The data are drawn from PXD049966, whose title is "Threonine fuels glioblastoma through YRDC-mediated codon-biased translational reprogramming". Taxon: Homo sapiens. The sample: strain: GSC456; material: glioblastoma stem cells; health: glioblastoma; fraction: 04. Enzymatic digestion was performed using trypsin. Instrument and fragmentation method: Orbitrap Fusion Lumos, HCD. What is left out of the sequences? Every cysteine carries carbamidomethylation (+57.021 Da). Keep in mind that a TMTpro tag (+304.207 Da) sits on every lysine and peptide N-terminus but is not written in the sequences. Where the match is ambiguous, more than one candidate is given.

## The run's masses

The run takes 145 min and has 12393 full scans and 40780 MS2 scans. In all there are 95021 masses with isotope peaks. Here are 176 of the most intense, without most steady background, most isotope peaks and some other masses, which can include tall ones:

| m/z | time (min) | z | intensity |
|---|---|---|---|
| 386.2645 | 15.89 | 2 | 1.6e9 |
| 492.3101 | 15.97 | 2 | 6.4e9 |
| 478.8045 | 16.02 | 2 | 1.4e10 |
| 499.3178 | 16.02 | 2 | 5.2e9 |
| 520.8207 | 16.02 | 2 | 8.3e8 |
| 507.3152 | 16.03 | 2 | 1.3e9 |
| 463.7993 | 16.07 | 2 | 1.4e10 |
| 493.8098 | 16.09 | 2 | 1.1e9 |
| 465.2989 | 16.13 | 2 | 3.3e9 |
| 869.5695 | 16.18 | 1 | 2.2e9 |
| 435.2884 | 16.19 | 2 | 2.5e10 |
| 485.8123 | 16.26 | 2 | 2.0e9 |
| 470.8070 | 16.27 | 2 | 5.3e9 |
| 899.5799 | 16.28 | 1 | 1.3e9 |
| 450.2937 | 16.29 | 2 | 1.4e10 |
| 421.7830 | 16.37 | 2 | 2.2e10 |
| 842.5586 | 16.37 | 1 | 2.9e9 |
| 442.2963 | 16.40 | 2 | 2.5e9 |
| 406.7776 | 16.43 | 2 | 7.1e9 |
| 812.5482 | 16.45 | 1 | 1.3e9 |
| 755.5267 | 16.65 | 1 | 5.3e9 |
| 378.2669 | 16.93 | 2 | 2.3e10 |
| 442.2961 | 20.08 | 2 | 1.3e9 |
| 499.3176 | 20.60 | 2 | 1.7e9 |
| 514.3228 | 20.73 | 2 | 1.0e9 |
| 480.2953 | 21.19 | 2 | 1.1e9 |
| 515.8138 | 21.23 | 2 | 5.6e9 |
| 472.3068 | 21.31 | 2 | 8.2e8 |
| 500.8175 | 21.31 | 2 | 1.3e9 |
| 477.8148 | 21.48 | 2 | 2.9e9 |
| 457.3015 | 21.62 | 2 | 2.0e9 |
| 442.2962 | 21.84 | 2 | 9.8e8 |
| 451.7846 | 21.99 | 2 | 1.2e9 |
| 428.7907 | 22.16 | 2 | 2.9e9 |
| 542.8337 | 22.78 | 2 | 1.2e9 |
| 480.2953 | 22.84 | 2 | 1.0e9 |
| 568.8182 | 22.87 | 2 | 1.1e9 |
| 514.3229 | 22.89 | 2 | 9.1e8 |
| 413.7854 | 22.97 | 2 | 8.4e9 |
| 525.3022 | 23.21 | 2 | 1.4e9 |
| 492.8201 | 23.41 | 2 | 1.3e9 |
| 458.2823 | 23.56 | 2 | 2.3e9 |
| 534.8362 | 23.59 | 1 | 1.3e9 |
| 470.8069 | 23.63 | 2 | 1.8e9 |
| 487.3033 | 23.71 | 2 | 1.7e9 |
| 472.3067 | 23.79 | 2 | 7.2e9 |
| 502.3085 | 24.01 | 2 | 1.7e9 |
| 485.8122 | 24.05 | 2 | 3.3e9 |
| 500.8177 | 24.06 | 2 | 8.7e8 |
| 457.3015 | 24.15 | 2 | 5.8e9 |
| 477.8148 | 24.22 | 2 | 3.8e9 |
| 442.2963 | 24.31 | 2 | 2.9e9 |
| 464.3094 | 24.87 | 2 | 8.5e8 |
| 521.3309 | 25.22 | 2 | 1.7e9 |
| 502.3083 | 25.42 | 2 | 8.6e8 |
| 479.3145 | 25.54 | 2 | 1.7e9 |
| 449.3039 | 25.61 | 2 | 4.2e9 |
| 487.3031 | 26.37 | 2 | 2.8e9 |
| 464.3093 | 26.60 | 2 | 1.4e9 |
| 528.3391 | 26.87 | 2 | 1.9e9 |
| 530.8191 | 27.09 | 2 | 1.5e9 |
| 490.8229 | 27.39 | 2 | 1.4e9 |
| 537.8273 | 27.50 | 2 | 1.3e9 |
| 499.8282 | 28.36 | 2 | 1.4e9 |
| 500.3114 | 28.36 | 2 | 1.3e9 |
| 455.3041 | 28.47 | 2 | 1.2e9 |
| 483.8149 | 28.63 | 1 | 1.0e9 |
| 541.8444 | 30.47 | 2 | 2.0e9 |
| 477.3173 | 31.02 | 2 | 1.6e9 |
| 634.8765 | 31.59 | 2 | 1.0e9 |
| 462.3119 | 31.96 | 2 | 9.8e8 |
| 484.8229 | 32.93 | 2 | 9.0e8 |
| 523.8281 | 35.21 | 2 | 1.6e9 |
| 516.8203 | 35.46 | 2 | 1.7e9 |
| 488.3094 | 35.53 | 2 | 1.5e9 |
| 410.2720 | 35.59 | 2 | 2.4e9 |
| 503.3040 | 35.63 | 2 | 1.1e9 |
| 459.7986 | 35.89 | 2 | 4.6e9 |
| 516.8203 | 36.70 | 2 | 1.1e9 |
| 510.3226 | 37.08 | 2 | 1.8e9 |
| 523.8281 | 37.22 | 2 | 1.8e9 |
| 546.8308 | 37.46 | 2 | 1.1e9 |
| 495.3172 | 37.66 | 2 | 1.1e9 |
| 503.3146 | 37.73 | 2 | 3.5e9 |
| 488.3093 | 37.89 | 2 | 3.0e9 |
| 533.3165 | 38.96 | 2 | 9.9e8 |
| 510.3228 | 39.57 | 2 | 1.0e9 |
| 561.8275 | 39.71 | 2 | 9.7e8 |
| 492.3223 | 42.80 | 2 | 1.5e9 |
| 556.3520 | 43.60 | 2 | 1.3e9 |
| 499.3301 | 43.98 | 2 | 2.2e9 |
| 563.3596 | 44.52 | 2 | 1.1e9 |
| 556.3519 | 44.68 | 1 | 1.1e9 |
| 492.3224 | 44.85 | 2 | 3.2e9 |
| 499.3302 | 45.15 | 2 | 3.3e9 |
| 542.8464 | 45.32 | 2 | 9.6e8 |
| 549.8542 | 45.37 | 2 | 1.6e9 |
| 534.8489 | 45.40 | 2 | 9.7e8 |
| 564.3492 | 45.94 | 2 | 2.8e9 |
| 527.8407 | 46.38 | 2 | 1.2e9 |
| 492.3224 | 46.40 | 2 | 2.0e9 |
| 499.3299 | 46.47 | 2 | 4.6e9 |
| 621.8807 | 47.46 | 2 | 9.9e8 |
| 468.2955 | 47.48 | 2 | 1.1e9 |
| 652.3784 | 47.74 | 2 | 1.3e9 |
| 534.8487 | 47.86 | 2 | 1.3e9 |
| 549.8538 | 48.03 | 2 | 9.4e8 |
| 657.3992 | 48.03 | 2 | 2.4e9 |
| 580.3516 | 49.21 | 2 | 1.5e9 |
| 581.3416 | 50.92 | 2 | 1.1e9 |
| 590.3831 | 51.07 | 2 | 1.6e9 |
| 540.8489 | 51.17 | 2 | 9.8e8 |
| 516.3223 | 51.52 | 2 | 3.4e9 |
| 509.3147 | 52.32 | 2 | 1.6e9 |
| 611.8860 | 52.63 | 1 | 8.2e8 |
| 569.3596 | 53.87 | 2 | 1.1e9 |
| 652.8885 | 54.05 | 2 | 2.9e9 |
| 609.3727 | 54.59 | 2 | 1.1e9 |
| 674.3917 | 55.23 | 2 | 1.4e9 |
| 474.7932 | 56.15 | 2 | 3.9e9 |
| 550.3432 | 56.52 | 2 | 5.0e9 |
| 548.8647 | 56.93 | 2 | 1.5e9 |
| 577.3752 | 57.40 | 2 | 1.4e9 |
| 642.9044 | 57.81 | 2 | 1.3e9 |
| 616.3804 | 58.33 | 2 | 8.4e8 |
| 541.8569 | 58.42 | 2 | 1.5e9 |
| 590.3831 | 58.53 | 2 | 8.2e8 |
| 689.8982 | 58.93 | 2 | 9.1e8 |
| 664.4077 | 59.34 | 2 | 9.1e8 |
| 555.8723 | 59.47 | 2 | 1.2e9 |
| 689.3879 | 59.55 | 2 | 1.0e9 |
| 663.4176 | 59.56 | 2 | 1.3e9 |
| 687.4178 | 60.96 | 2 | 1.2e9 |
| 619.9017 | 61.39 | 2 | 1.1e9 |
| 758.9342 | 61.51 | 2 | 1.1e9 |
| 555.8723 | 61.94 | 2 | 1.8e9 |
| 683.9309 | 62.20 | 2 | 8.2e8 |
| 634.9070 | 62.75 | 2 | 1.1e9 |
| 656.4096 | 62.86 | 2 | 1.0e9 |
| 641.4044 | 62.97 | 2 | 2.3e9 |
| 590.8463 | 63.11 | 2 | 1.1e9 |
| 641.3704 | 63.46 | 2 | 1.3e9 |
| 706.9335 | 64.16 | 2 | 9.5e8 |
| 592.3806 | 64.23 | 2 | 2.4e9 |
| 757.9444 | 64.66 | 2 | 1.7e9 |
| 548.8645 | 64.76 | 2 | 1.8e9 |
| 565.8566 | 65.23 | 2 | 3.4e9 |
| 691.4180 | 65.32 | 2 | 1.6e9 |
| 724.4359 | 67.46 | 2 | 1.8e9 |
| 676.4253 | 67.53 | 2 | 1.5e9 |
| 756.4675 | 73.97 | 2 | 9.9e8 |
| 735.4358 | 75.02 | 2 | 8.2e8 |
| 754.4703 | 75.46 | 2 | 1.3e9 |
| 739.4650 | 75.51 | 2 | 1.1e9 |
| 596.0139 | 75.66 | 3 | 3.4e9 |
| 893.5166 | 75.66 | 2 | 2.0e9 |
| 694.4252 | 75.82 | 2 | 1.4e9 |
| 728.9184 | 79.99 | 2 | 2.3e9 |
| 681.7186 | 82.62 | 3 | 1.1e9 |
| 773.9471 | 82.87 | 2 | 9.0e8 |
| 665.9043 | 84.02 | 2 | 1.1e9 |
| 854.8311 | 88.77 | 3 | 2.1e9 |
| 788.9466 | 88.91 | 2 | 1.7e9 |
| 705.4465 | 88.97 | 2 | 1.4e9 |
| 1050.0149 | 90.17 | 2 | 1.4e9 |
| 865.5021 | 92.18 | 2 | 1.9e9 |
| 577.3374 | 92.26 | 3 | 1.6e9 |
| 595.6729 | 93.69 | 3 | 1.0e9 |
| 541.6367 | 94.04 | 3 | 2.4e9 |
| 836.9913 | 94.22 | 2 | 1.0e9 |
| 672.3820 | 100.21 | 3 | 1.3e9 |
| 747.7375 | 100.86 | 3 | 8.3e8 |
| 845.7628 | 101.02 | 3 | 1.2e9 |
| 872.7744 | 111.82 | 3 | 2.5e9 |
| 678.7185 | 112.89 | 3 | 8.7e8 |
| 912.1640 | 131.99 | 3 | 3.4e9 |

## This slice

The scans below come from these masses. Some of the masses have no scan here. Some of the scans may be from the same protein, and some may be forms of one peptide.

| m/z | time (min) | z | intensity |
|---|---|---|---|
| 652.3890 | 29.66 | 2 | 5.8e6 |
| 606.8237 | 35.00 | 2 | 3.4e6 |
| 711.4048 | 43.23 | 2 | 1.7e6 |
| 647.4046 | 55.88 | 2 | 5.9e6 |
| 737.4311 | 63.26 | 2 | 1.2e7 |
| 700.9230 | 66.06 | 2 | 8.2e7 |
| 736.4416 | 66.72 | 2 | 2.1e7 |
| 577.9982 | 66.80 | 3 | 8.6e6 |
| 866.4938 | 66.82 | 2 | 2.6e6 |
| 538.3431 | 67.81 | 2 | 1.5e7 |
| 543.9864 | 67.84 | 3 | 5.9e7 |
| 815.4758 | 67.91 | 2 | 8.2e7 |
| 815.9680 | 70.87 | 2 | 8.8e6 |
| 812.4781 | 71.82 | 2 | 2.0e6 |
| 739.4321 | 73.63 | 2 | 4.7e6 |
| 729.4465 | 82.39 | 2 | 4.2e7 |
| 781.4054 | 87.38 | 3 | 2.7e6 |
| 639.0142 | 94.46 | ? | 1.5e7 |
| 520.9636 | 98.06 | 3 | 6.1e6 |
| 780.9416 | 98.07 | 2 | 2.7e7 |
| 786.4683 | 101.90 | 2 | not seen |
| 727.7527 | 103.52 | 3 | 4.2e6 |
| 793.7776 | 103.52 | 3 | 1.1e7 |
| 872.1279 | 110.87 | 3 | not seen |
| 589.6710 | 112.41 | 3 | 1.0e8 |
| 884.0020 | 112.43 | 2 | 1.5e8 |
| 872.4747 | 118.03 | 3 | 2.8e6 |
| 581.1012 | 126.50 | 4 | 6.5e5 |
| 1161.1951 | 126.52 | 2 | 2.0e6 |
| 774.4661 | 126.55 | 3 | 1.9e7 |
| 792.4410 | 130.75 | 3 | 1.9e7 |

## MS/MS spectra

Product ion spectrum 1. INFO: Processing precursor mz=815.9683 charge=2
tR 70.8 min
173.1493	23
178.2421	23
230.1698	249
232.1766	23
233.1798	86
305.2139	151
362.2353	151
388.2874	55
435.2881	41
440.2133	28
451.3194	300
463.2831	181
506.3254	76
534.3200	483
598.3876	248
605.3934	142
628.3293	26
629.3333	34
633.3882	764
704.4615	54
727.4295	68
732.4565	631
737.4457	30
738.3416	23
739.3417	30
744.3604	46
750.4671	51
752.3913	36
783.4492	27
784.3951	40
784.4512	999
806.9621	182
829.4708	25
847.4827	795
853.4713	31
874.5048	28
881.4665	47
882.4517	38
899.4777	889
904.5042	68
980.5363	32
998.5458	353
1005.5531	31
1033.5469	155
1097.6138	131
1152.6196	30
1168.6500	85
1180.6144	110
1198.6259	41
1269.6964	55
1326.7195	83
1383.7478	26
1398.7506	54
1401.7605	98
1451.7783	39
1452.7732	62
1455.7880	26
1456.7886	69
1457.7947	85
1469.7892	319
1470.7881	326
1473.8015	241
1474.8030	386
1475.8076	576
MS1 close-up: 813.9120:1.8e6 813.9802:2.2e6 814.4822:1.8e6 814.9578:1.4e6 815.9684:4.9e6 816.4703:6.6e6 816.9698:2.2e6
Proposed peptide: GTAVVN(deam)GEFK (confident)
Protein: Thioredoxin-dependent peroxide reductase, mitochondrial (PRDX3, P30048)
Ions assigned:
m/z 784.4512: y4
m/z 899.4777: y5
m/z 847.4827: b6
m/z 633.3882: b4
m/z 732.4565: b5
m/z 534.3200: b3
m/z 998.5458: y6
m/z 451.3194: y1
m/z 598.3876: y2
m/z 806.9621: precursor-18^2
m/z 463.2831: b2
m/z 1033.5469: b8
m/z 362.2353: b1
m/z 305.2139: intact tag
m/z 605.3934: a4
m/z 1097.6138: y7
m/z 1180.6144: b9
m/z 1168.6500: y8
m/z 506.3254: a3
m/z 904.5042: b7
m/z 727.4295: y3
m/z 1269.6964: y9
m/z 704.4615: a5
m/z 881.4665: y5-18
m/z 435.2881: a2
m/z 882.4517: y5-17
m/z 980.5363: y6-18
m/z 1005.5531: a8
m/z 1152.6196: a9
m/z 829.4708: b6-18

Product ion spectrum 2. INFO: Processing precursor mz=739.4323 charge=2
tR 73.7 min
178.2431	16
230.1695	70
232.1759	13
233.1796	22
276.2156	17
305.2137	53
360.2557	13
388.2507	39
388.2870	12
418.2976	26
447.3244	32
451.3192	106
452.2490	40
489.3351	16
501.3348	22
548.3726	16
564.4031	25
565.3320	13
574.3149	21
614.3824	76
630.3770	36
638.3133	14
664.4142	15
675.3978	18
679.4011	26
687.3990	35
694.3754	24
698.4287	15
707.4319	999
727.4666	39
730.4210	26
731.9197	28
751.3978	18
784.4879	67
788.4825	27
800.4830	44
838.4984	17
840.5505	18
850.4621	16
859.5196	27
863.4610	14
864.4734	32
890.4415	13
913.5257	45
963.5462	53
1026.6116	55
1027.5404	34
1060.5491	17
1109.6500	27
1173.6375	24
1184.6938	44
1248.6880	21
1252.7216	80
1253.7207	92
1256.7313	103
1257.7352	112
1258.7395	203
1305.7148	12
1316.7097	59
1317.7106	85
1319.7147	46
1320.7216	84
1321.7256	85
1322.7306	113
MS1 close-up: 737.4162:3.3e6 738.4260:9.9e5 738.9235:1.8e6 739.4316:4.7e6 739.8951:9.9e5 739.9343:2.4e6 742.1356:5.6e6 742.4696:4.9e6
Proposed peptide: M(ox)IEGLYK (confident)
Protein: Calmodulin-regulated spectrin-associated protein 2 (CAMSAP2, Q08AD1)
Ions assigned:
m/z 707.4319: precursor-64^2
m/z 451.3192: y1
m/z 614.3824: y2
m/z 784.4879: y4
m/z 1026.6116: y6
m/z 305.2137: intact tag
m/z 963.5462: b6-64
m/z 913.5257: y5
m/z 800.4830: b5-64
m/z 452.2490: b1
m/z 727.4666: y3
m/z 630.3770: b3-64
m/z 687.3990: b4-64
m/z 1027.5404: b6
m/z 864.4734: b5
m/z 730.4210: precursor-18^2
m/z 694.3754: b3
m/z 501.3348: b2-64
m/z 751.3978: b4
m/z 565.3320: b2

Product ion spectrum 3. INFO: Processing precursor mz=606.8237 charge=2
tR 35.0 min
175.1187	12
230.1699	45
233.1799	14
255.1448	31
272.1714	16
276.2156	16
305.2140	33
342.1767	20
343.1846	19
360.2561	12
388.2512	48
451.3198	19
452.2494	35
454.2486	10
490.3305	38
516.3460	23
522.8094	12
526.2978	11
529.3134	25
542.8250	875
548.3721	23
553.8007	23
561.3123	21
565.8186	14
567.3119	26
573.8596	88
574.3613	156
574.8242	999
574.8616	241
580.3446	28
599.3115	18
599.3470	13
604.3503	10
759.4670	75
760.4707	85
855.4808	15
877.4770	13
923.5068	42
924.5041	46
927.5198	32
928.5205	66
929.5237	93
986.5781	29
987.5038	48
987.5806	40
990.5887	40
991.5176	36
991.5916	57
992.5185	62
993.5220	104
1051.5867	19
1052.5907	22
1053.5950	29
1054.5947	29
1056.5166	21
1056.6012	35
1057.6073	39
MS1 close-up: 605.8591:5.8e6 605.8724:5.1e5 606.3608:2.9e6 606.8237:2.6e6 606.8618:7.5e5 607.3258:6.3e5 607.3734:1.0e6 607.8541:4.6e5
Proposed peptide: GM(ox)VM(ox)VSPR (probable)
Protein: GTP-binding protein 1 (GTPBP1, O00178)
Ions assigned:
m/z 574.8242: precursor-64^2
m/z 305.2140: intact tag
m/z 255.1448: y2-17
m/z 580.3446: a3
m/z 342.1767: y3-17
m/z 272.1714: y2
m/z 877.4770: b6-64
m/z 175.1187: y1

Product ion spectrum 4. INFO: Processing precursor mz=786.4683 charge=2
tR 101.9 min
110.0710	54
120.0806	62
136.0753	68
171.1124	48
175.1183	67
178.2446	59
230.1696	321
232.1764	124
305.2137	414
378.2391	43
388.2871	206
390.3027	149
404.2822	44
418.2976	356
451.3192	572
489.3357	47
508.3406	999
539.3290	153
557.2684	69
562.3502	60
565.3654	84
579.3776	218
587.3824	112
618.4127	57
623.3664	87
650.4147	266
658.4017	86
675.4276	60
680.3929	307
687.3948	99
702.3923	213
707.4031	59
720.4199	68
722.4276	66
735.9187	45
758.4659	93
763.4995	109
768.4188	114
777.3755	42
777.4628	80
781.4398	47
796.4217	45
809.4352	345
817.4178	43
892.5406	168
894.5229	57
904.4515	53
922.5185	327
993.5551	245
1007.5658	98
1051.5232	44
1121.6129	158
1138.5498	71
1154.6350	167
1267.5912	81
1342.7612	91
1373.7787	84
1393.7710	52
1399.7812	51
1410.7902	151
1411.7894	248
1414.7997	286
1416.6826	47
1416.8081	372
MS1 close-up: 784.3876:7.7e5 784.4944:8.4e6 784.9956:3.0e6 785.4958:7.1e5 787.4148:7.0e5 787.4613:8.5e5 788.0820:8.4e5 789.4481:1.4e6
Proposed peptide: LFDELAQK (confident)
Protein: AFG1-like ATPase (AFG1L, Q8WV93)
Ions assigned:
m/z 451.3192: y1
m/z 305.2137: intact tag
m/z 418.2976: b1
m/z 809.4352: b4
m/z 922.5185: b5
m/z 680.3929: b3
m/z 650.4147: y3
m/z 993.5551: b6
m/z 579.3776: y2
m/z 892.5406: y5
m/z 1154.6350: y7
m/z 1121.6129: b7
m/z 390.3027: a1
m/z 763.4995: y4
m/z 1007.5658: y6
m/z 565.3654: b2
m/z 777.4628: precursor-18^2
m/z 120.0806: immonium F
m/z 562.3502: y2-17
m/z 894.5229: a5
m/z 781.4398: a4

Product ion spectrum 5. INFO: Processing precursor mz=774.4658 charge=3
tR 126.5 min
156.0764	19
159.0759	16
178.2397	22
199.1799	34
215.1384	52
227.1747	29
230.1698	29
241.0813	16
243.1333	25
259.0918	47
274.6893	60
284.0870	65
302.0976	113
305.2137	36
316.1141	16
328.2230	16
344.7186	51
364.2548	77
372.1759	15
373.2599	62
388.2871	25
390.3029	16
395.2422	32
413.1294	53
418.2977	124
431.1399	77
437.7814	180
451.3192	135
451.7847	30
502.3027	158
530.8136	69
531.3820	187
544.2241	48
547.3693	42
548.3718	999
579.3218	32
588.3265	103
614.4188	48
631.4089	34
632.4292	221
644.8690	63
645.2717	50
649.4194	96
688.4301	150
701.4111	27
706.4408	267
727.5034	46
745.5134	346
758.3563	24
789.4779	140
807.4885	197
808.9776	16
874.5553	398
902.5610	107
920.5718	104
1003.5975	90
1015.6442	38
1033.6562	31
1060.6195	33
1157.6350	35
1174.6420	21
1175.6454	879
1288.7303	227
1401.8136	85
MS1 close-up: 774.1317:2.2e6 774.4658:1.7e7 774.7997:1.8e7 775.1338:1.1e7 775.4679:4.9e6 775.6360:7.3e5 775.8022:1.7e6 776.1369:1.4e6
Proposed peptide: IITLEEGDIILTGTPK (confident)
Protein: Oxaloacetate tautomerase FAHD1, mitochondrial (FAHD1, Q6P587)
Ions assigned:
m/z 548.3718: y2
m/z 1175.6454: b8
m/z 874.5553: b5
m/z 745.5134: b4
m/z 706.4408: y4
m/z 1288.7303: b9
m/z 632.4292: b3
m/z 807.4885: y5
m/z 531.3820: b2
m/z 688.4301: y4-18
m/z 789.4779: y5-18
m/z 451.3192: y1
m/z 418.2977: b1
m/z 302.0976: int EGD
m/z 902.5610: y6-18
m/z 920.5718: y6
m/z 649.4194: y3
m/z 1003.5975: b6
m/z 1401.8136: b10
m/z 431.1399: int EEGD
m/z 284.0870: int EGD-18
m/z 274.6893: y2^2
m/z 215.1384: int IT
m/z 344.7186: y4-18^2
m/z 614.4188: b3-18
m/z 259.0918: int EE
m/z 727.5034: b4-18
m/z 1015.6442: y7-18
m/z 305.2137: intact tag
m/z 1157.6350: b8-18
m/z 631.4089: y3-18
m/z 199.1799: int II-28
m/z 1060.6195: b7
m/z 395.2422: y5-18^2
m/z 1033.6562: y7
m/z 451.7847: y6-18^2
m/z 227.1747: int II
m/z 243.1333: int LE
m/z 328.2230: int ITL
m/z 390.3029: a1
m/z 241.0813: int EE-18
m/z 316.1141: int EEG
m/z 159.0759: int TG
m/z 372.1759: int LEE

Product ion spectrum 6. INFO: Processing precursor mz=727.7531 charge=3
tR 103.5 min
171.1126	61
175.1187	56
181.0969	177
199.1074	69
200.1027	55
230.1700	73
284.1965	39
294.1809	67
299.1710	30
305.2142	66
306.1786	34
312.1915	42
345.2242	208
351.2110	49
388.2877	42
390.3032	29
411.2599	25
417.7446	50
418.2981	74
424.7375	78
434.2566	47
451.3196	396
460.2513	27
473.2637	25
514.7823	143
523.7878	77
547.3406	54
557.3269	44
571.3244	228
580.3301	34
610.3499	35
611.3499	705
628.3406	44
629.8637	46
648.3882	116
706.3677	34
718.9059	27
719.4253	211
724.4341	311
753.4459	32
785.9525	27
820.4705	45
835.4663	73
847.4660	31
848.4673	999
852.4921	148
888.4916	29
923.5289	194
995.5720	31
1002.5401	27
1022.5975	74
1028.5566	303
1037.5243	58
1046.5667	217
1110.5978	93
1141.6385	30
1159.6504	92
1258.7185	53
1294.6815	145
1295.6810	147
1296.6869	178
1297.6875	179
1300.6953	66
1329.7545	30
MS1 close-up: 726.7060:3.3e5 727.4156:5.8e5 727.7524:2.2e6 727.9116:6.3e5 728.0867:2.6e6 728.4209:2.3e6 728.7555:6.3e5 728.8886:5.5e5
Proposed peptide: ELTAEPTIVAQLCK (confident)
Protein: Thiamine-triphosphatase (THTPA, Q9BU02)
Ions assigned:
m/z 848.4673: b5
m/z 611.3499: y2
m/z 451.3196: y1
m/z 724.4341: y3
m/z 1028.5566: b7-18
m/z 1046.5667: b7
m/z 719.4253: b4
m/z 923.5289: y5
m/z 181.0969: int PT-18
m/z 852.4921: y4
m/z 648.3882: b3
m/z 1159.6504: b8
m/z 1022.5975: y6
m/z 835.4663: y4-17
m/z 199.1074: int PT
m/z 294.1809: int PTI-18
m/z 305.2142: intact tag
m/z 171.1126: int VA
m/z 200.1027: int AQ
m/z 547.3406: b2
m/z 1258.7185: b9
m/z 434.2566: b1
m/z 820.4705: a5
m/z 312.1915: int PTI
m/z 284.1965: int IVA
m/z 610.3499: y8-17^2
m/z 306.1786: y2^2
m/z 1141.6385: b8-18
m/z 299.1710: int VAQ
m/z 1329.7545: b10
m/z 411.2599: int PTIV

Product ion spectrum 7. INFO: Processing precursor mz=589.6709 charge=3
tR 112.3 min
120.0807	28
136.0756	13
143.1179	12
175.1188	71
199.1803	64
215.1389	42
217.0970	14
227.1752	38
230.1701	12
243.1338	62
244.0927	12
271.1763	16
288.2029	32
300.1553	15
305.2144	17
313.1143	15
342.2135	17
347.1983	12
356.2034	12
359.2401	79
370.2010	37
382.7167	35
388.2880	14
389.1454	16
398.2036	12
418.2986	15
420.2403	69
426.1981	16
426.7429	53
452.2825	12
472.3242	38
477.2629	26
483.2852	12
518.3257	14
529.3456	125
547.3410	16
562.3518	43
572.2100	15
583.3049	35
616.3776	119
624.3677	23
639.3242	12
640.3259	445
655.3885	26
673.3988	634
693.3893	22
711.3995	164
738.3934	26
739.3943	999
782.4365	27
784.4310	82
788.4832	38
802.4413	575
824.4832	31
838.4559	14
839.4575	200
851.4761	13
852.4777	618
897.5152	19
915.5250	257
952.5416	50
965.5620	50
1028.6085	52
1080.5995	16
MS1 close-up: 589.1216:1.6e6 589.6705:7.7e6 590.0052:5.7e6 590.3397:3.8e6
Proposed peptide: DYGVLLEGSGLALR (confident)
Protein: Thioredoxin-dependent peroxide reductase, mitochondrial (PRDX3, P30048)
Ions assigned:
m/z 739.3943: b4
m/z 673.3988: y7
m/z 852.4777: b5
m/z 802.4413: y8
m/z 640.3259: b3
m/z 915.5250: y9
m/z 711.3995: a4
m/z 529.3456: y5
m/z 616.3776: y6
m/z 784.4310: y8-18
m/z 359.2401: y3
m/z 175.1188: y1
m/z 420.2403: b1
m/z 199.1803: int LL-28
m/z 243.1338: int LE
m/z 1028.6085: y10
m/z 965.5620: b6
m/z 215.1389: int LE-28
m/z 227.1752: int LL
m/z 472.3242: y4
m/z 583.3049: b2
m/z 288.2029: y2
m/z 824.4832: a5
m/z 655.3885: y7-18
m/z 897.5152: y9-18
m/z 305.2144: intact tag
m/z 342.2135: y3-17
m/z 271.1763: y2-17
m/z 300.1553: int LEG
m/z 136.0756: immonium Y

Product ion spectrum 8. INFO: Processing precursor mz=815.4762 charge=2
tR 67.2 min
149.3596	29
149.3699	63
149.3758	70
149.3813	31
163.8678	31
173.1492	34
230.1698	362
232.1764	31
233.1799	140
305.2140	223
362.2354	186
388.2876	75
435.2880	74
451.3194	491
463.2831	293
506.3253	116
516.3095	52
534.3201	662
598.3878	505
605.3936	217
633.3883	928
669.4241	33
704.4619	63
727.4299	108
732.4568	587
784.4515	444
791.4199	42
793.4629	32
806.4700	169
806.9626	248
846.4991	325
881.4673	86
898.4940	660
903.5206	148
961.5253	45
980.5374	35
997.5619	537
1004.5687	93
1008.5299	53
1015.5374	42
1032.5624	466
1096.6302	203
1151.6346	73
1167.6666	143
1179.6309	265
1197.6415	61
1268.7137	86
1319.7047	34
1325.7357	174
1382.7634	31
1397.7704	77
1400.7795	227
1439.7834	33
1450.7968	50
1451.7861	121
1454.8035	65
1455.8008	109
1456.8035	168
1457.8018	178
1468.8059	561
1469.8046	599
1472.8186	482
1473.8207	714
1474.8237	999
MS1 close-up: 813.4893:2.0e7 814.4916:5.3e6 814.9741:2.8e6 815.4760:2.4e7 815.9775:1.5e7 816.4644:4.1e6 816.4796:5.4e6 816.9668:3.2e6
Against scan 1, this peptide measures about 0.98 Da lighter. Shared peaks include that scan's b2, b3, b4, b5, y1, y2, y3 and y4. Moved by the same mass: scan 1's b6 to 846.4991, b7 to 903.5206, b8 to 1032.5624, b9 to 1179.6309, y5 to 898.4940.
Proposed peptide: GTAVVNGEFK (confident)
Protein: Thioredoxin-dependent peroxide reductase, mitochondrial (PRDX3, P30048)
Ions assigned:
m/z 633.3883: b4
m/z 534.3201: b3
m/z 898.4940: y5
m/z 732.4568: b5
m/z 997.5619: y6
m/z 598.3878: y2
m/z 451.3194: y1
m/z 1032.5624: b8
m/z 784.4515: y4
m/z 846.4991: b6
m/z 463.2831: b2
m/z 1179.6309: b9
m/z 806.9626: precursor-17^2
m/z 305.2140: intact tag
m/z 605.3936: a4
m/z 1096.6302: y7
m/z 362.2354: b1
m/z 806.4700: precursor-18^2
m/z 903.5206: b7
m/z 1167.6666: y8
m/z 506.3253: a3
m/z 727.4299: y3
m/z 1004.5687: a8
m/z 1268.7137: y9
m/z 881.4673: y5-17
m/z 435.2880: a2
m/z 1151.6346: a9
m/z 704.4619: a5
m/z 516.3095: b3-18
m/z 1015.5374: b8-17
m/z 980.5374: y6-17

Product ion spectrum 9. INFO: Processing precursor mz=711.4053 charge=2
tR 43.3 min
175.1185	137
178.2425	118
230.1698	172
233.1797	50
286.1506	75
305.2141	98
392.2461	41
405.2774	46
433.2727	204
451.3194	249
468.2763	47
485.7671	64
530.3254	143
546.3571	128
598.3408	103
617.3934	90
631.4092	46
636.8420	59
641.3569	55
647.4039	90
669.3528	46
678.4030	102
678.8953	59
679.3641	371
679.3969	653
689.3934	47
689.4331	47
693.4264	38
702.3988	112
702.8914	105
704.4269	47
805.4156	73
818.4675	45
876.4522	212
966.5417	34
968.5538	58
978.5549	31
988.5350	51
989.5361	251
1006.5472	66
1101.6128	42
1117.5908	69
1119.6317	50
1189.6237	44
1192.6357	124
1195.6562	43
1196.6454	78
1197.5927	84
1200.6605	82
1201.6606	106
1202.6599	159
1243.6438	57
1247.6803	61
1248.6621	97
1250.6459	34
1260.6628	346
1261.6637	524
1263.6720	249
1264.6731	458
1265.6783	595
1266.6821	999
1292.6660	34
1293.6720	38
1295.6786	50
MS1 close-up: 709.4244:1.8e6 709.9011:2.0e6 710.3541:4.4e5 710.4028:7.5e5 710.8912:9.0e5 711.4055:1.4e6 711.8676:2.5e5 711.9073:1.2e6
Proposed peptide: QIASNTSLQR (confident)
Protein: Mitogen-activated protein kinase kinase kinase 20 (MAP3K20, Q9NYL2)
Ions assigned:
m/z 989.5361: y9
m/z 876.4522: y8
m/z 433.2727: b1
m/z 175.1185: y1
m/z 546.3571: b2
m/z 702.3988: precursor-18^2
m/z 702.8914: precursor-17^2
m/z 305.2141: intact tag
m/z 617.3934: b3
m/z 286.1506: y2-17
m/z 805.4156: y7
m/z 1006.5472: b7
m/z 1247.6803: b9
m/z 988.5350: b7-18
m/z 1119.6317: b8
m/z 704.4269: b4
m/z 405.2774: a1
m/z 818.4675: b5
m/z 1101.6128: b8-18
m/z 978.5549: a7

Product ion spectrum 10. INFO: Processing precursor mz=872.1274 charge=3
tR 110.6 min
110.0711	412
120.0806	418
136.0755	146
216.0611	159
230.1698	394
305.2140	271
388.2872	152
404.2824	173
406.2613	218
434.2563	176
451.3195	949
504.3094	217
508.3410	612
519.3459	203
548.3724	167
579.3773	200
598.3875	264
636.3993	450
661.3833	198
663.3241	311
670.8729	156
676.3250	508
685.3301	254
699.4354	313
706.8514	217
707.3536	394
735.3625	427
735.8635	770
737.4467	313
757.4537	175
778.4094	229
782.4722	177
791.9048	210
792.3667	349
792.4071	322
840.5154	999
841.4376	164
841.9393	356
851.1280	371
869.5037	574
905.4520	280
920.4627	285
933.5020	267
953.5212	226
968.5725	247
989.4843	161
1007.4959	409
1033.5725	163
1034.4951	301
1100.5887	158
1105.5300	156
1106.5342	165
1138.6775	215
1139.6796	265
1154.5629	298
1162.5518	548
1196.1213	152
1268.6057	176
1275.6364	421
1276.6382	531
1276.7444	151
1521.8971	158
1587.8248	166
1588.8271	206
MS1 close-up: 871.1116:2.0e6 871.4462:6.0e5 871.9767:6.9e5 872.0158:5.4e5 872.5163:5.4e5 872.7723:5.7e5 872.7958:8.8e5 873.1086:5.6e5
Proposed peptide: ENDEIEAGIHGLVSM(ox)TFK (confident)
Protein: Oxaloacetate tautomerase FAHD1, mitochondrial (FAHD1, Q6P587)
Ions assigned:
m/z 451.3195: y1
m/z 869.5037: y5-64
m/z 1162.5518: b8
m/z 1276.6382: b9 iso1
m/z 735.3625: b11^2
m/z 1275.6364: b9
m/z 120.0806: immonium F
m/z 110.0711: immonium H
m/z 792.3667: b4
m/z 792.4071: b12^2 iso1
m/z 699.4354: y3
m/z 663.3241: b3
m/z 1034.4951: b6
m/z 905.4520: b5
m/z 305.2140: intact tag
m/z 933.5020: y5
m/z 1139.6796: y8-64 iso1
m/z 598.3875: y2
m/z 968.5725: y6-64
m/z 406.2613: a1
m/z 706.8514: b10^2
m/z 1138.6775: y8-64
m/z 791.9048: b12^2
m/z 782.4722: y4-64
m/z 434.2563: b1
m/z 1106.5342: b7 iso1
m/z 841.4376: b13^2
m/z 1105.5300: b7

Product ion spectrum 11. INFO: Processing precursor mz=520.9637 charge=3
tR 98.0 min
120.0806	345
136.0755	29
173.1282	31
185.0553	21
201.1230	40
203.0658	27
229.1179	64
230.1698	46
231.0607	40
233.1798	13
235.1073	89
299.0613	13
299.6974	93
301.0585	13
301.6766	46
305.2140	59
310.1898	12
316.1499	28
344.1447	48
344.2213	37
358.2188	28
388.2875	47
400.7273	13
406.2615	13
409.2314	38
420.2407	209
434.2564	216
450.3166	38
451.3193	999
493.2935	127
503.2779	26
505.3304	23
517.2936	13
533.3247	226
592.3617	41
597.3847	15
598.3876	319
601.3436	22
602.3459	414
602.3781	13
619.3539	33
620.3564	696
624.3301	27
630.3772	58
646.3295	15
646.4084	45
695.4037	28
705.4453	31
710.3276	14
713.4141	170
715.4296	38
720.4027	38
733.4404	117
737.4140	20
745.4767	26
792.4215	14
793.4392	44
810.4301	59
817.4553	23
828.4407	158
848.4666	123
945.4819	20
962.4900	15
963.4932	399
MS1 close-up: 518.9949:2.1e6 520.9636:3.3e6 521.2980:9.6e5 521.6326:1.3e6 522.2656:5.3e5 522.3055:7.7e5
Proposed peptide: DLSLDDFK (confident)
Protein: Thioredoxin-dependent peroxide reductase, mitochondrial (PRDX3, P30048)
Ions assigned:
m/z 451.3193: y1
m/z 620.3564: b3
m/z 602.3459: b3-18
m/z 963.4932: b6
m/z 120.0806: immonium F
m/z 598.3876: y2
m/z 533.3247: b2
m/z 420.2407: b1
m/z 713.4141: y3
m/z 828.4407: y4
m/z 848.4666: b5
m/z 733.4404: b4
m/z 299.6974: y2^2
m/z 229.1179: int LD
m/z 810.4301: y4-18
m/z 305.2140: intact tag
m/z 344.1447: int LDD
m/z 592.3617: a3
m/z 231.0607: int DD
m/z 201.1230: int LS
m/z 715.4296: b4-18
m/z 705.4453: a4
m/z 173.1282: int LS-28
m/z 695.4037: y3-18
m/z 316.1499: int SLD
m/z 203.0658: int DD-28
m/z 505.3304: a2
m/z 945.4819: b6-18

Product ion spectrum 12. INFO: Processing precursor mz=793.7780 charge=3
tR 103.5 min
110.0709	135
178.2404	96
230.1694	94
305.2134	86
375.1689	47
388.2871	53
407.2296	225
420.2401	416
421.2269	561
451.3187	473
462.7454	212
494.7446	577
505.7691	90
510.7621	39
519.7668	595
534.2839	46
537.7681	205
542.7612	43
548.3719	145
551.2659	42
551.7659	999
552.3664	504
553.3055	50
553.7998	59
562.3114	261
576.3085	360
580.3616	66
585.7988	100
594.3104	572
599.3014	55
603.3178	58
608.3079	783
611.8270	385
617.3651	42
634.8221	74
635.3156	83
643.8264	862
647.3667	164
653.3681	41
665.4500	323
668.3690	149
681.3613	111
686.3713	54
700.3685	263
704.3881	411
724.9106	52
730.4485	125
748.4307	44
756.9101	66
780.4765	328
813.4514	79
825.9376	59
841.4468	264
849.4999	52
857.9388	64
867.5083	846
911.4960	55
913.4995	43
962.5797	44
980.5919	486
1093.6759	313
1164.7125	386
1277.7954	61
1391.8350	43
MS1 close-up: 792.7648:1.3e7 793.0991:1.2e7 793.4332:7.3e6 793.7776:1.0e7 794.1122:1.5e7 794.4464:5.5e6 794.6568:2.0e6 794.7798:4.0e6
Proposed peptide: N(deam)GGLGHM(ox)NIALLSDLTK (confident)
Protein: Thioredoxin-dependent peroxide reductase, mitochondrial (PRDX3, P30048)
Ions assigned:
m/z 551.7659: b8^2
m/z 643.8264: b10^2
m/z 867.5083: y5
m/z 608.3079: b9^2
m/z 494.7446: b7^2
m/z 421.2269: b6^2
m/z 552.3664: y2
m/z 980.5919: y6
m/z 451.3187: y1
m/z 420.2401: b1
m/z 704.3881: b5
m/z 1164.7125: y8
m/z 780.4765: y4
m/z 665.4500: y3
m/z 1093.6759: y7
m/z 841.4468: b6
m/z 700.3685: b11^2
m/z 647.3667: b4
m/z 110.0709: immonium H
m/z 305.2134: intact tag
m/z 635.3156: b10-17^2
m/z 813.4514: a6
m/z 634.8221: b10-18^2
m/z 756.9101: b12^2
m/z 857.9388: b14^2
m/z 1277.7954: y9
m/z 599.3014: b9-18^2
m/z 686.3713: b5-18
m/z 849.4999: y5-18
m/z 375.1689: int M(ox)NI
m/z 534.2839: b3
m/z 962.5797: y6-18
m/z 542.7612: b8-18^2
m/z 1391.8350: y10

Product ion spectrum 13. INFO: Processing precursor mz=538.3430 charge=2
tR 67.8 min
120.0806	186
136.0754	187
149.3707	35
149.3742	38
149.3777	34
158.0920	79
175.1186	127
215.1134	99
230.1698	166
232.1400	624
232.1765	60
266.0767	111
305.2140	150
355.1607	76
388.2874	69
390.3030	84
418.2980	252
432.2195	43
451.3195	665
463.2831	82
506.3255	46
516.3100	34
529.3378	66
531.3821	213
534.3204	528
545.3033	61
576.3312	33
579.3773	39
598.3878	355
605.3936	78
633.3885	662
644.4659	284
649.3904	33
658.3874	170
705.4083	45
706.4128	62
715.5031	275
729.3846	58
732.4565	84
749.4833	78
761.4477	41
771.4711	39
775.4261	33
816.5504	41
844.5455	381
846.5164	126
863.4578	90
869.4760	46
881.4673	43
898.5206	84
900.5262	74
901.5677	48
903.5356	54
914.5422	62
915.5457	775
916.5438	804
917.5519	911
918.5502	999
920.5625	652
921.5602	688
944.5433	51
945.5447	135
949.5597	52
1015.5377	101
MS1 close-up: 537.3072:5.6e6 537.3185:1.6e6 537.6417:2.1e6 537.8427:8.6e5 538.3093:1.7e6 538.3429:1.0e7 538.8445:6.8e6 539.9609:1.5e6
Proposed peptide: ILLAEGR (confident)
Protein: Adenosylhomocysteinase (AHCY, P23526)
Ions assigned:
m/z 232.1400: y2
m/z 844.5455: b5
m/z 644.4659: b3
m/z 715.5031: b4
m/z 418.2980: b1
m/z 531.3821: b2
m/z 658.3874: y6
m/z 305.2140: intact tag
m/z 175.1186: y1
m/z 215.1134: y2-17
m/z 390.3030: a1
m/z 158.0920: y1-17
m/z 529.3378: precursor-18^2
m/z 545.3033: y5
m/z 901.5677: b6
m/z 432.2195: y4
m/z 816.5504: a5

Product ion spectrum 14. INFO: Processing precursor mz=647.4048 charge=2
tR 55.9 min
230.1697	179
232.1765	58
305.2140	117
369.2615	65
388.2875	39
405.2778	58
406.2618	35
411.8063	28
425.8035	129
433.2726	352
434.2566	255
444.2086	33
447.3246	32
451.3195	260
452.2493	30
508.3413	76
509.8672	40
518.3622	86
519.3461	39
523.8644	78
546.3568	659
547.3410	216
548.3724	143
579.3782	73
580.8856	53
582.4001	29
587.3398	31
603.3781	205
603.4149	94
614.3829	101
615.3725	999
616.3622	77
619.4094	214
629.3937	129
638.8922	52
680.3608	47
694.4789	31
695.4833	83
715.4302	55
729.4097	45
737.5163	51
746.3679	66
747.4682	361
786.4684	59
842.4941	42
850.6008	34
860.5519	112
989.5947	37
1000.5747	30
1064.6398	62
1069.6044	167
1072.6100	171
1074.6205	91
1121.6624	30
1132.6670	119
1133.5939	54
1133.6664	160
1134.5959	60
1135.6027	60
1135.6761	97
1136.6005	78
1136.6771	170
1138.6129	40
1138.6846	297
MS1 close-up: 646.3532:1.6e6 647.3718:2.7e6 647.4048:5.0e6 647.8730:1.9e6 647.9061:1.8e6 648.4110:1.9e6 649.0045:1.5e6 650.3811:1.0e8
Proposed peptide: ELPAAGK (confident)
Protein: AFG1-like ATPase (AFG1L, Q8WV93)
Ions assigned:
m/z 747.4682: y5
m/z 451.3195: y1
m/z 434.2566: b1
m/z 547.3410: b2
m/z 305.2140: intact tag
m/z 860.5519: y6
m/z 508.3413: y2
m/z 579.3782: y3
m/z 786.4684: b5
m/z 715.4302: b4
m/z 638.8922: precursor-17^2
m/z 519.3461: a2
m/z 406.2618: a1

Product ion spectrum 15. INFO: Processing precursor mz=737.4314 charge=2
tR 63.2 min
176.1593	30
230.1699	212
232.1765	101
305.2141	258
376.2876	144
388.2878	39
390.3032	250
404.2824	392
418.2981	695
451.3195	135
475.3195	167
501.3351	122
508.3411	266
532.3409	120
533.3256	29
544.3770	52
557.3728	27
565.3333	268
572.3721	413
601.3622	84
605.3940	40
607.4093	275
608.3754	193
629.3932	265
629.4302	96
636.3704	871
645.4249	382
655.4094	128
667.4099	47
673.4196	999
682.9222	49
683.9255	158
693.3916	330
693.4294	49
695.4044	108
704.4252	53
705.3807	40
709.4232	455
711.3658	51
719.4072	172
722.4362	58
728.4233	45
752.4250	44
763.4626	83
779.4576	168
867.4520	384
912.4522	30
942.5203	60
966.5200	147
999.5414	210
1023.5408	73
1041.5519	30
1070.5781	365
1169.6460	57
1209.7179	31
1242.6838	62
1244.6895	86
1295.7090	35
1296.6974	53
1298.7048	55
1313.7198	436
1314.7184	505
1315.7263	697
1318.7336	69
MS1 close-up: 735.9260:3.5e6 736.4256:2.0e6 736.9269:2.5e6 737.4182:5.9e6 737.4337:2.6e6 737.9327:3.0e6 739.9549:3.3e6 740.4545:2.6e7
Proposed peptide: VAGYGDVGK (confident)
Protein: Adenosylhomocysteinase (AHCY, P23526)
Ions assigned:
m/z 404.2824: b1
m/z 867.4520: b6
m/z 1070.5781: y8
m/z 607.4093: y3
m/z 508.3411: y2
m/z 305.2141: intact tag
m/z 999.5414: y7
m/z 779.4576: y5
m/z 475.3195: b2
m/z 966.5200: b7
m/z 376.2876: a1
m/z 451.3195: y1
m/z 532.3409: b3
m/z 695.4044: b4
m/z 1023.5408: b8
m/z 942.5203: y6
m/z 722.4362: y4
m/z 704.4252: y4-18
m/z 667.4099: a4
m/z 728.4233: precursor-18^2
m/z 752.4250: b5

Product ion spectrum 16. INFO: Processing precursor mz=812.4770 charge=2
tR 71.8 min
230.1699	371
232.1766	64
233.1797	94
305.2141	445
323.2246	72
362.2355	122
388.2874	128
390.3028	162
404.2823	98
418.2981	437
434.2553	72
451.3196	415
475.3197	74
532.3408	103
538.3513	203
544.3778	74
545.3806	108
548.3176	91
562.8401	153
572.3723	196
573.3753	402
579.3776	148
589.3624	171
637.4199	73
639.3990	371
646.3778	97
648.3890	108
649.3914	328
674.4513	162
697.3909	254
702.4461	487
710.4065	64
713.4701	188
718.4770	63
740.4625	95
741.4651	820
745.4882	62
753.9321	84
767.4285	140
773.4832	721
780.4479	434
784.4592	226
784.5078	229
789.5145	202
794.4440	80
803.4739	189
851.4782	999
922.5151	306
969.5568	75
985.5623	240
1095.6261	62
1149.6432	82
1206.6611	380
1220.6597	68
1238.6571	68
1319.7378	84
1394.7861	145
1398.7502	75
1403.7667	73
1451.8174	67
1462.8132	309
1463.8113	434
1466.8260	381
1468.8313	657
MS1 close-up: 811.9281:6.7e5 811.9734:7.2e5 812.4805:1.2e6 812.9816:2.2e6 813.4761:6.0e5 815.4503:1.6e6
Proposed peptide: LGGGLAPDTSK (probable)
Protein: SAM and SH3 domain-containing protein 1 (SASH1, O94885)
Ions assigned:
m/z 851.4782: y5
m/z 773.4832: b6
m/z 702.4461: b5
m/z 305.2141: intact tag
m/z 418.2981: b1
m/z 451.3196: y1
m/z 1206.6611: y10
m/z 639.3990: y3
m/z 922.5151: y6
m/z 985.5623: b8
m/z 538.3513: y2
m/z 803.4739: precursor-18^2
m/z 589.3624: b4
m/z 390.3028: a1
m/z 674.4513: a5
m/z 532.3408: b3
m/z 1149.6432: y9
m/z 475.3197: b2
m/z 745.4882: a6

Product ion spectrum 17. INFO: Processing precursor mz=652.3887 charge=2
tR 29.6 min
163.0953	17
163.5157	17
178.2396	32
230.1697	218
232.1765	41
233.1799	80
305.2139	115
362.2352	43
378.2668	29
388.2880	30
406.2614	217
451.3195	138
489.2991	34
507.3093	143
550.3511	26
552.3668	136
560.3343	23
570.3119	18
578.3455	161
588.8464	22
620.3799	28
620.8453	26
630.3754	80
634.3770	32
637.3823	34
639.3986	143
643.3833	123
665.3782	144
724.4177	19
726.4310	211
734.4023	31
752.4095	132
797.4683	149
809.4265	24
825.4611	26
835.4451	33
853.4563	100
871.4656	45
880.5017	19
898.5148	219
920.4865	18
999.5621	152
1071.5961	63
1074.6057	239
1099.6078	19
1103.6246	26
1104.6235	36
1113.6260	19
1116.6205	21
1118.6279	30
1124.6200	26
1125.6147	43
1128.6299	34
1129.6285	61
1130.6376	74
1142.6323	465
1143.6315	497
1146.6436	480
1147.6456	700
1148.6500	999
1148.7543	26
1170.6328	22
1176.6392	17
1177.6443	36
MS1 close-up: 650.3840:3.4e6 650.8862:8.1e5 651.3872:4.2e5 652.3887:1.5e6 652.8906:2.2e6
Proposed peptide: TTASSTK (confident)
Protein: SAM and SH3 domain-containing protein 1 (SASH1, O94885)
Ions assigned:
m/z 898.5148: y6
m/z 406.2614: b1
m/z 726.4310: y4
m/z 578.3455: b3
m/z 797.4683: y5
m/z 665.3782: b4
m/z 507.3093: b2
m/z 639.3986: y3
m/z 451.3195: y1
m/z 552.3668: y2
m/z 752.4095: b5
m/z 643.3833: precursor-18^2
m/z 305.2139: intact tag
m/z 853.4563: b6
m/z 637.3823: a4
m/z 489.2991: b2-18
m/z 835.4451: b6-18
m/z 734.4023: b5-18
m/z 378.2668: a1
m/z 550.3511: a3
m/z 825.4611: a6
m/z 560.3343: b3-18
m/z 880.5017: y6-18
m/z 724.4177: a5

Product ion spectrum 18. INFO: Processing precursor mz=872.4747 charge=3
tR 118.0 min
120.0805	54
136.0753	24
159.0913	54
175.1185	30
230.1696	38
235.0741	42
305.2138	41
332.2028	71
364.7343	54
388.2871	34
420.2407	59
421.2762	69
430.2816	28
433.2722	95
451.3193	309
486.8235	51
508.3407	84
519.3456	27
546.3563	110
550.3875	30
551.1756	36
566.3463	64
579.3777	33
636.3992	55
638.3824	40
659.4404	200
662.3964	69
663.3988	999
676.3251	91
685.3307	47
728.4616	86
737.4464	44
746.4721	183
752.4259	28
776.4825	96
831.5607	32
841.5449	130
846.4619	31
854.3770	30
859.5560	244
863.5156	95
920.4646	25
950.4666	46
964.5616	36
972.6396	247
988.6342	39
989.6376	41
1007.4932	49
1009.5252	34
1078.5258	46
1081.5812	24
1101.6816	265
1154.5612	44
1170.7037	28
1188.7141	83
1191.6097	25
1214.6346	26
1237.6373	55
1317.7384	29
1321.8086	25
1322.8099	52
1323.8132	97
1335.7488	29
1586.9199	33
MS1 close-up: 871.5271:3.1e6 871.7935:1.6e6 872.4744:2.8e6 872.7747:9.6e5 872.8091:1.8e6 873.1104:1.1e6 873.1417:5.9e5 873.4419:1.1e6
Proposed peptide: QIISILESM(ox)SNDTSLPDK (confident)
Protein: Mitogen-activated protein kinase kinase kinase 20 (MAP3K20, Q9NYL2)
Ions assigned:
m/z 663.3988: y3
m/z 451.3193: y1
m/z 1101.6816: b7
m/z 972.6396: b6
m/z 859.5560: b5
m/z 659.4404: b3
m/z 746.4721: b4
m/z 841.5449: b5-18
m/z 546.3563: b2
m/z 776.4825: y4
m/z 863.5156: y5
m/z 433.2722: b1
m/z 728.4616: b4-18
m/z 1188.7141: b8
m/z 332.2028: y3^2
m/z 566.3463: y2
m/z 235.0741: int SM(ox)
m/z 305.2138: intact tag
m/z 964.5616: y6
m/z 831.5607: a5
m/z 1317.7384: b9-18
m/z 1335.7488: b9
m/z 1170.7037: b8-18

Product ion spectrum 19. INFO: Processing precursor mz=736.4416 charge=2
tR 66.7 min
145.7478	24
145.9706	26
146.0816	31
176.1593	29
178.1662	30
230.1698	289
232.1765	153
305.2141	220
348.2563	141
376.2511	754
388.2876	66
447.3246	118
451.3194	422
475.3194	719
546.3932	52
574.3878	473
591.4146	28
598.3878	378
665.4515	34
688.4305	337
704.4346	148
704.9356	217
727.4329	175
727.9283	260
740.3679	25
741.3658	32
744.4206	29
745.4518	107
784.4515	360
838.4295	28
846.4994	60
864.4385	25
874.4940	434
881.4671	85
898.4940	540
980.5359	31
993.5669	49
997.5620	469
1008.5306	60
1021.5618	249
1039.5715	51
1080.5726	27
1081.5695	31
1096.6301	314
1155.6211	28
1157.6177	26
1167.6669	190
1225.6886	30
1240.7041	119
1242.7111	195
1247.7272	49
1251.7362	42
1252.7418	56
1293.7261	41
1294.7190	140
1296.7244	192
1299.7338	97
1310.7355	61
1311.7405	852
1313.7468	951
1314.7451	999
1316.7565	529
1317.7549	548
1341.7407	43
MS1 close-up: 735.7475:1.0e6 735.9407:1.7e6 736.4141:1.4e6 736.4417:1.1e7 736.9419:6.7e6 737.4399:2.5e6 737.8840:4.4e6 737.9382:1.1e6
Compared with scan 8, this peptide measures about 158.07 Da lighter. The peaks in common include that scan's y1, y2, y3, y4, y5, y6 and y7. Shifted by that mass: that scan's b3 to 376.2511 (b1 here), b4 to 475.3194 (b2 here), b5 to 574.3878 (b3 here), b6 to 688.4305 (b4 here), b7 to 745.4518 (b5 here).
Proposed peptide: AVVNGEFK (confident)
Protein: Thioredoxin-dependent peroxide reductase, mitochondrial (PRDX3, P30048)
Ions assigned:
m/z 376.2511: b1
m/z 475.3194: b2
m/z 898.4940: y5
m/z 574.3878: b3
m/z 997.5620: y6
m/z 874.4940: b6
m/z 451.3194: y1
m/z 598.3878: y2
m/z 784.4515: y4
m/z 688.4305: b4
m/z 1096.6301: y7
m/z 727.9283: precursor-17^2
m/z 1021.5618: b7
m/z 305.2141: intact tag
m/z 727.4329: y3
m/z 348.2563: a1
m/z 447.3246: a2
m/z 745.4518: b5
m/z 881.4671: y5-17
m/z 846.4994: a6
m/z 546.3932: a3
m/z 993.5669: a7
m/z 980.5359: y6-17

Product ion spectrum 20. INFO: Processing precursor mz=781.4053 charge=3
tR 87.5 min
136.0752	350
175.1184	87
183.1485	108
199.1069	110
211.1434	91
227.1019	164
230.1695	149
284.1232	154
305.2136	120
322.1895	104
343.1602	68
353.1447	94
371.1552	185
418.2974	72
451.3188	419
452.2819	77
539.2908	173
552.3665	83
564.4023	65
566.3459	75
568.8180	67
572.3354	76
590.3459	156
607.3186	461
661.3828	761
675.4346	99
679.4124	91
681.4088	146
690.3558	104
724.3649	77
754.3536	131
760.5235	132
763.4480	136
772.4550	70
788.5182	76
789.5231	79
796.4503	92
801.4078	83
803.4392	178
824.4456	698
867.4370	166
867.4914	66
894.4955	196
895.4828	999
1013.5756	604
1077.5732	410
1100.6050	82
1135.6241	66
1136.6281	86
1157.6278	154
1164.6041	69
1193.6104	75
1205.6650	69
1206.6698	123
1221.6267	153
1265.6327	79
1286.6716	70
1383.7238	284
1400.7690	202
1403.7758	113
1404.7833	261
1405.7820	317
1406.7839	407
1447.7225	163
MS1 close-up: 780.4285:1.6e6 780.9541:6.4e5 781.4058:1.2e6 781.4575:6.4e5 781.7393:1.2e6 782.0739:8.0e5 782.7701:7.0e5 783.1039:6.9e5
Proposed peptide: PSTAYAPEGSPILM(ox)PAYTR (confident)
Protein: Oxaloacetate tautomerase FAHD1, mitochondrial (FAHD1, Q6P587)
Ions assigned:
m/z 895.4828: b6
m/z 661.3828: b4
m/z 824.4456: b5
m/z 1013.5756: y9-64
m/z 607.3186: y5
m/z 1077.5732: y9
m/z 136.0752: immonium Y
m/z 1383.7238: y13-64
m/z 371.1552: int PEGS
m/z 803.4392: y7-64
m/z 539.2908: y9^2
m/z 867.4370: y7
m/z 227.1019: int PE
m/z 1447.7225: y13
m/z 590.3459: b3
m/z 284.1232: int PEG
m/z 1157.6278: y11-64
m/z 1221.6267: y11
m/z 754.3536: y6
m/z 305.2136: intact tag
m/z 199.1069: int PE-28
m/z 183.1485: int PI-28
m/z 690.3558: y6-64
m/z 796.4503: a5
m/z 211.1434: int PI
m/z 175.1184: y1
m/z 1100.6050: y10-64
m/z 1265.6327: b10
m/z 724.3649: y13^2
m/z 572.3354: b3-18
m/z 1286.6716: y12-64
m/z 1164.6041: y10
m/z 867.4914: a6

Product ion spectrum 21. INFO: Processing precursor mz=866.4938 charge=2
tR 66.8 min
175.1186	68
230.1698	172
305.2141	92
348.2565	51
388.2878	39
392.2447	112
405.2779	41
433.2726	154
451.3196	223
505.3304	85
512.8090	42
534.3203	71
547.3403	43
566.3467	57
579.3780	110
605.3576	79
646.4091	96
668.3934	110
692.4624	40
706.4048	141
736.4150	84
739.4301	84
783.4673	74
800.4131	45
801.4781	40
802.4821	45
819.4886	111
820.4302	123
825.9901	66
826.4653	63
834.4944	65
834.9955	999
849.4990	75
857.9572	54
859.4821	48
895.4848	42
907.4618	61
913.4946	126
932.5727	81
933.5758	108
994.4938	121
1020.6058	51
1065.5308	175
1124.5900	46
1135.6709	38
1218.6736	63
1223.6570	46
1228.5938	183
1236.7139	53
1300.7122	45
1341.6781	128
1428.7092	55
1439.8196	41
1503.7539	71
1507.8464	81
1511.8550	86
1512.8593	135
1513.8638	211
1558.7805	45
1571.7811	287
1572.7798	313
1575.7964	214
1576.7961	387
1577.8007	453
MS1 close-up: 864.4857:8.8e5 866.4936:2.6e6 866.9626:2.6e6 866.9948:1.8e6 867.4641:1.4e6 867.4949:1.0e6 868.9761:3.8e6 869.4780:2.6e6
Proposed peptide: QTATILSM(ox)DK (confident)
Protein: GTP-binding protein 1 (GTPBP1, O00178)
Ions assigned:
m/z 451.3196: y1
m/z 433.2726: b1
m/z 706.4048: b4
m/z 913.4946: y5
m/z 819.4886: b5
m/z 305.2141: intact tag
m/z 736.4150: y4-64
m/z 932.5727: b6
m/z 605.3576: b3
m/z 849.4990: y5-64
m/z 534.3203: b2
m/z 834.4944: precursor-64^2
m/z 566.3467: y2
m/z 800.4131: y4
m/z 895.4848: y5-18
m/z 405.2779: a1
m/z 801.4781: b5-18

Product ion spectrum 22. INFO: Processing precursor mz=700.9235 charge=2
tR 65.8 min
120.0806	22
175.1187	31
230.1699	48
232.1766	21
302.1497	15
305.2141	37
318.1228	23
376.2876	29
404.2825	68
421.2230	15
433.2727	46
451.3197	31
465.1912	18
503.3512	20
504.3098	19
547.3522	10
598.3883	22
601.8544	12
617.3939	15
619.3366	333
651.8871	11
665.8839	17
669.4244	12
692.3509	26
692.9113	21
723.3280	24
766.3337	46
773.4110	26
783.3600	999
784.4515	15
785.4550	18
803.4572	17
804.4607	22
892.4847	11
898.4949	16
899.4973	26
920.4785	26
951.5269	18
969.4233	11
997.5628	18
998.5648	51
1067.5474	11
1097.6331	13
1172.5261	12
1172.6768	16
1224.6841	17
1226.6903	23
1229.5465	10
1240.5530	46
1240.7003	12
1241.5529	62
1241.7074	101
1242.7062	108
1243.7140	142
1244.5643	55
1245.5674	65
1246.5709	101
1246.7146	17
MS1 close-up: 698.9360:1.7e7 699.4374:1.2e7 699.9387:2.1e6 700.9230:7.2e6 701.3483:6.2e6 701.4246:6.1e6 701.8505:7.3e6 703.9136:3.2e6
Against scan 19, the neutral mass is about 71.04 Da lighter. The peaks in common include that scan's y1, y2, y4, y5 and y6. Moved by the same mass: scan 19's b2 to 404.2825 (b1 here), b3 to 503.3512 (b2 here), b4 to 617.3939 (b3 here), b6 to 803.4572 (b5 here).
Proposed peptide: VVNGEFK (possible)
Protein: Thioredoxin-dependent peroxide reductase, mitochondrial (PRDX3, P30048), if the peptide is right
Ions assigned:
m/z 404.2825: b1
m/z 305.2141: intact tag
m/z 451.3197: y1
m/z 376.2876: a1
m/z 120.0806: immonium F
m/z 598.3883: y2
m/z 503.3512: b2
m/z 785.4550: b5-18
m/z 997.5628: y6
m/z 803.4572: b5
m/z 898.4949: y5
m/z 784.4515: y4
m/z 617.3939: b3

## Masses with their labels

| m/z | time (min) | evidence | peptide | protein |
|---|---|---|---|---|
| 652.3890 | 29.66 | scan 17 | TTASSTK | SASH1 |
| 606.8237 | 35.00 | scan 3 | GM(ox)VM(ox)VSPR | GTPBP1 |
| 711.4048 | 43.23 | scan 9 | QIASNTSLQR | MAP3K20 |
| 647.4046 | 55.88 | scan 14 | ELPAAGK | AFG1L |
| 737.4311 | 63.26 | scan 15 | VAGYGDVGK | AHCY |
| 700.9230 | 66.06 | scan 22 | VVNGEFK (uncertain) | PRDX3, if the peptide is right |
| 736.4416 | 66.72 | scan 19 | AVVNGEFK | PRDX3 |
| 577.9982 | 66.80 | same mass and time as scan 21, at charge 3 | QTATILSM(ox)DK | GTPBP1 |
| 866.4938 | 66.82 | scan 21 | QTATILSM(ox)DK | GTPBP1 |
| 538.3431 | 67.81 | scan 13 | ILLAEGR | AHCY |
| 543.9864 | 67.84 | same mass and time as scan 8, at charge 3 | GTAVVNGEFK | PRDX3 |
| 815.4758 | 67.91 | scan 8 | GTAVVNGEFK | PRDX3 |
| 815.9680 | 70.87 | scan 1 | GTAVVN(deam)GEFK | PRDX3 |
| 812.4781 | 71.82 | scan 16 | LGGGLAPDTSK | SASH1 |
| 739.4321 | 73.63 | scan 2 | M(ox)IEGLYK | CAMSAP2 |
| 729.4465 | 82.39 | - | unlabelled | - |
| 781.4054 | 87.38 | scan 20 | PSTAYAPEGSPILM(ox)PAYTR | FAHD1 |
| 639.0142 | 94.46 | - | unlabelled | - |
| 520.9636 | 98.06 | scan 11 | DLSLDDFK | PRDX3 |
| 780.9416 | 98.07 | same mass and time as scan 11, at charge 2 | DLSLDDFK | PRDX3 |
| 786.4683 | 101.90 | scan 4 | LFDELAQK | AFG1L |
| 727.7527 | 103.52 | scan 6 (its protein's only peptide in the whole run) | ELTAEPTIVAQLCK | THTPA (rests on one peptide) |
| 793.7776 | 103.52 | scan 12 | N(deam)GGLGHM(ox)NIALLSDLTK | PRDX3 |
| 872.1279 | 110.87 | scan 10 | ENDEIEAGIHGLVSM(ox)TFK | FAHD1 |
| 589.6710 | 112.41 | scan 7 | DYGVLLEGSGLALR | PRDX3 |
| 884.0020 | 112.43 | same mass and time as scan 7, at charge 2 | DYGVLLEGSGLALR | PRDX3 |
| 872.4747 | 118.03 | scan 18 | QIISILESM(ox)SNDTSLPDK | MAP3K20 |
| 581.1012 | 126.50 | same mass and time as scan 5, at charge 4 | IITLEEGDIILTGTPK | FAHD1 |
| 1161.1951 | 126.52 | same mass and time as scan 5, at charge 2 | IITLEEGDIILTGTPK | FAHD1 |
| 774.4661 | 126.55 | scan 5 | IITLEEGDIILTGTPK | FAHD1 |
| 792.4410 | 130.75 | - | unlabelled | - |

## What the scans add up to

- Scans 1, 7, 8, 11, 12 and 19: 5 peptides of Thioredoxin-dependent peroxide reductase, mitochondrial (PRDX3, P30048). These scans cover residues 74-91, 150-166 and 171-184 of its 256 residues. Scan 22 may belong here too.
- Scans 3 and 21: 2 peptides of GTP-binding protein 1 (GTPBP1, O00178). These scans cover residues 476-483 and 520-529 of its 669 residues.
- Scans 4 and 14: 2 peptides of AFG1-like ATPase (AFG1L, Q8WV93). These scans cover residues 287-293 and 310-317 of its 481 residues.
- Scans 5, 10 and 20: 3 peptides of Oxaloacetate tautomerase FAHD1, mitochondrial (FAHD1, Q6P587). These scans cover residues 45-63, 176-191 and 198-215 of its 221 residues.
- Scans 9 and 18: 2 peptides of Mitogen-activated protein kinase kinase kinase 20 (MAP3K20, Q9NYL2). These scans cover residues 255-272 and 581-590 of its 800 residues.
- Scans 13 and 15: 2 peptides of Adenosylhomocysteinase (AHCY, P23526). These scans cover residues 218-226 and 337-343 of its 432 residues.
- Scans 16 and 17: 2 peptides of SAM and SH3 domain-containing protein 1 (SASH1, O94885). These scans cover residues 787-797 and 872-878 of its 1247 residues.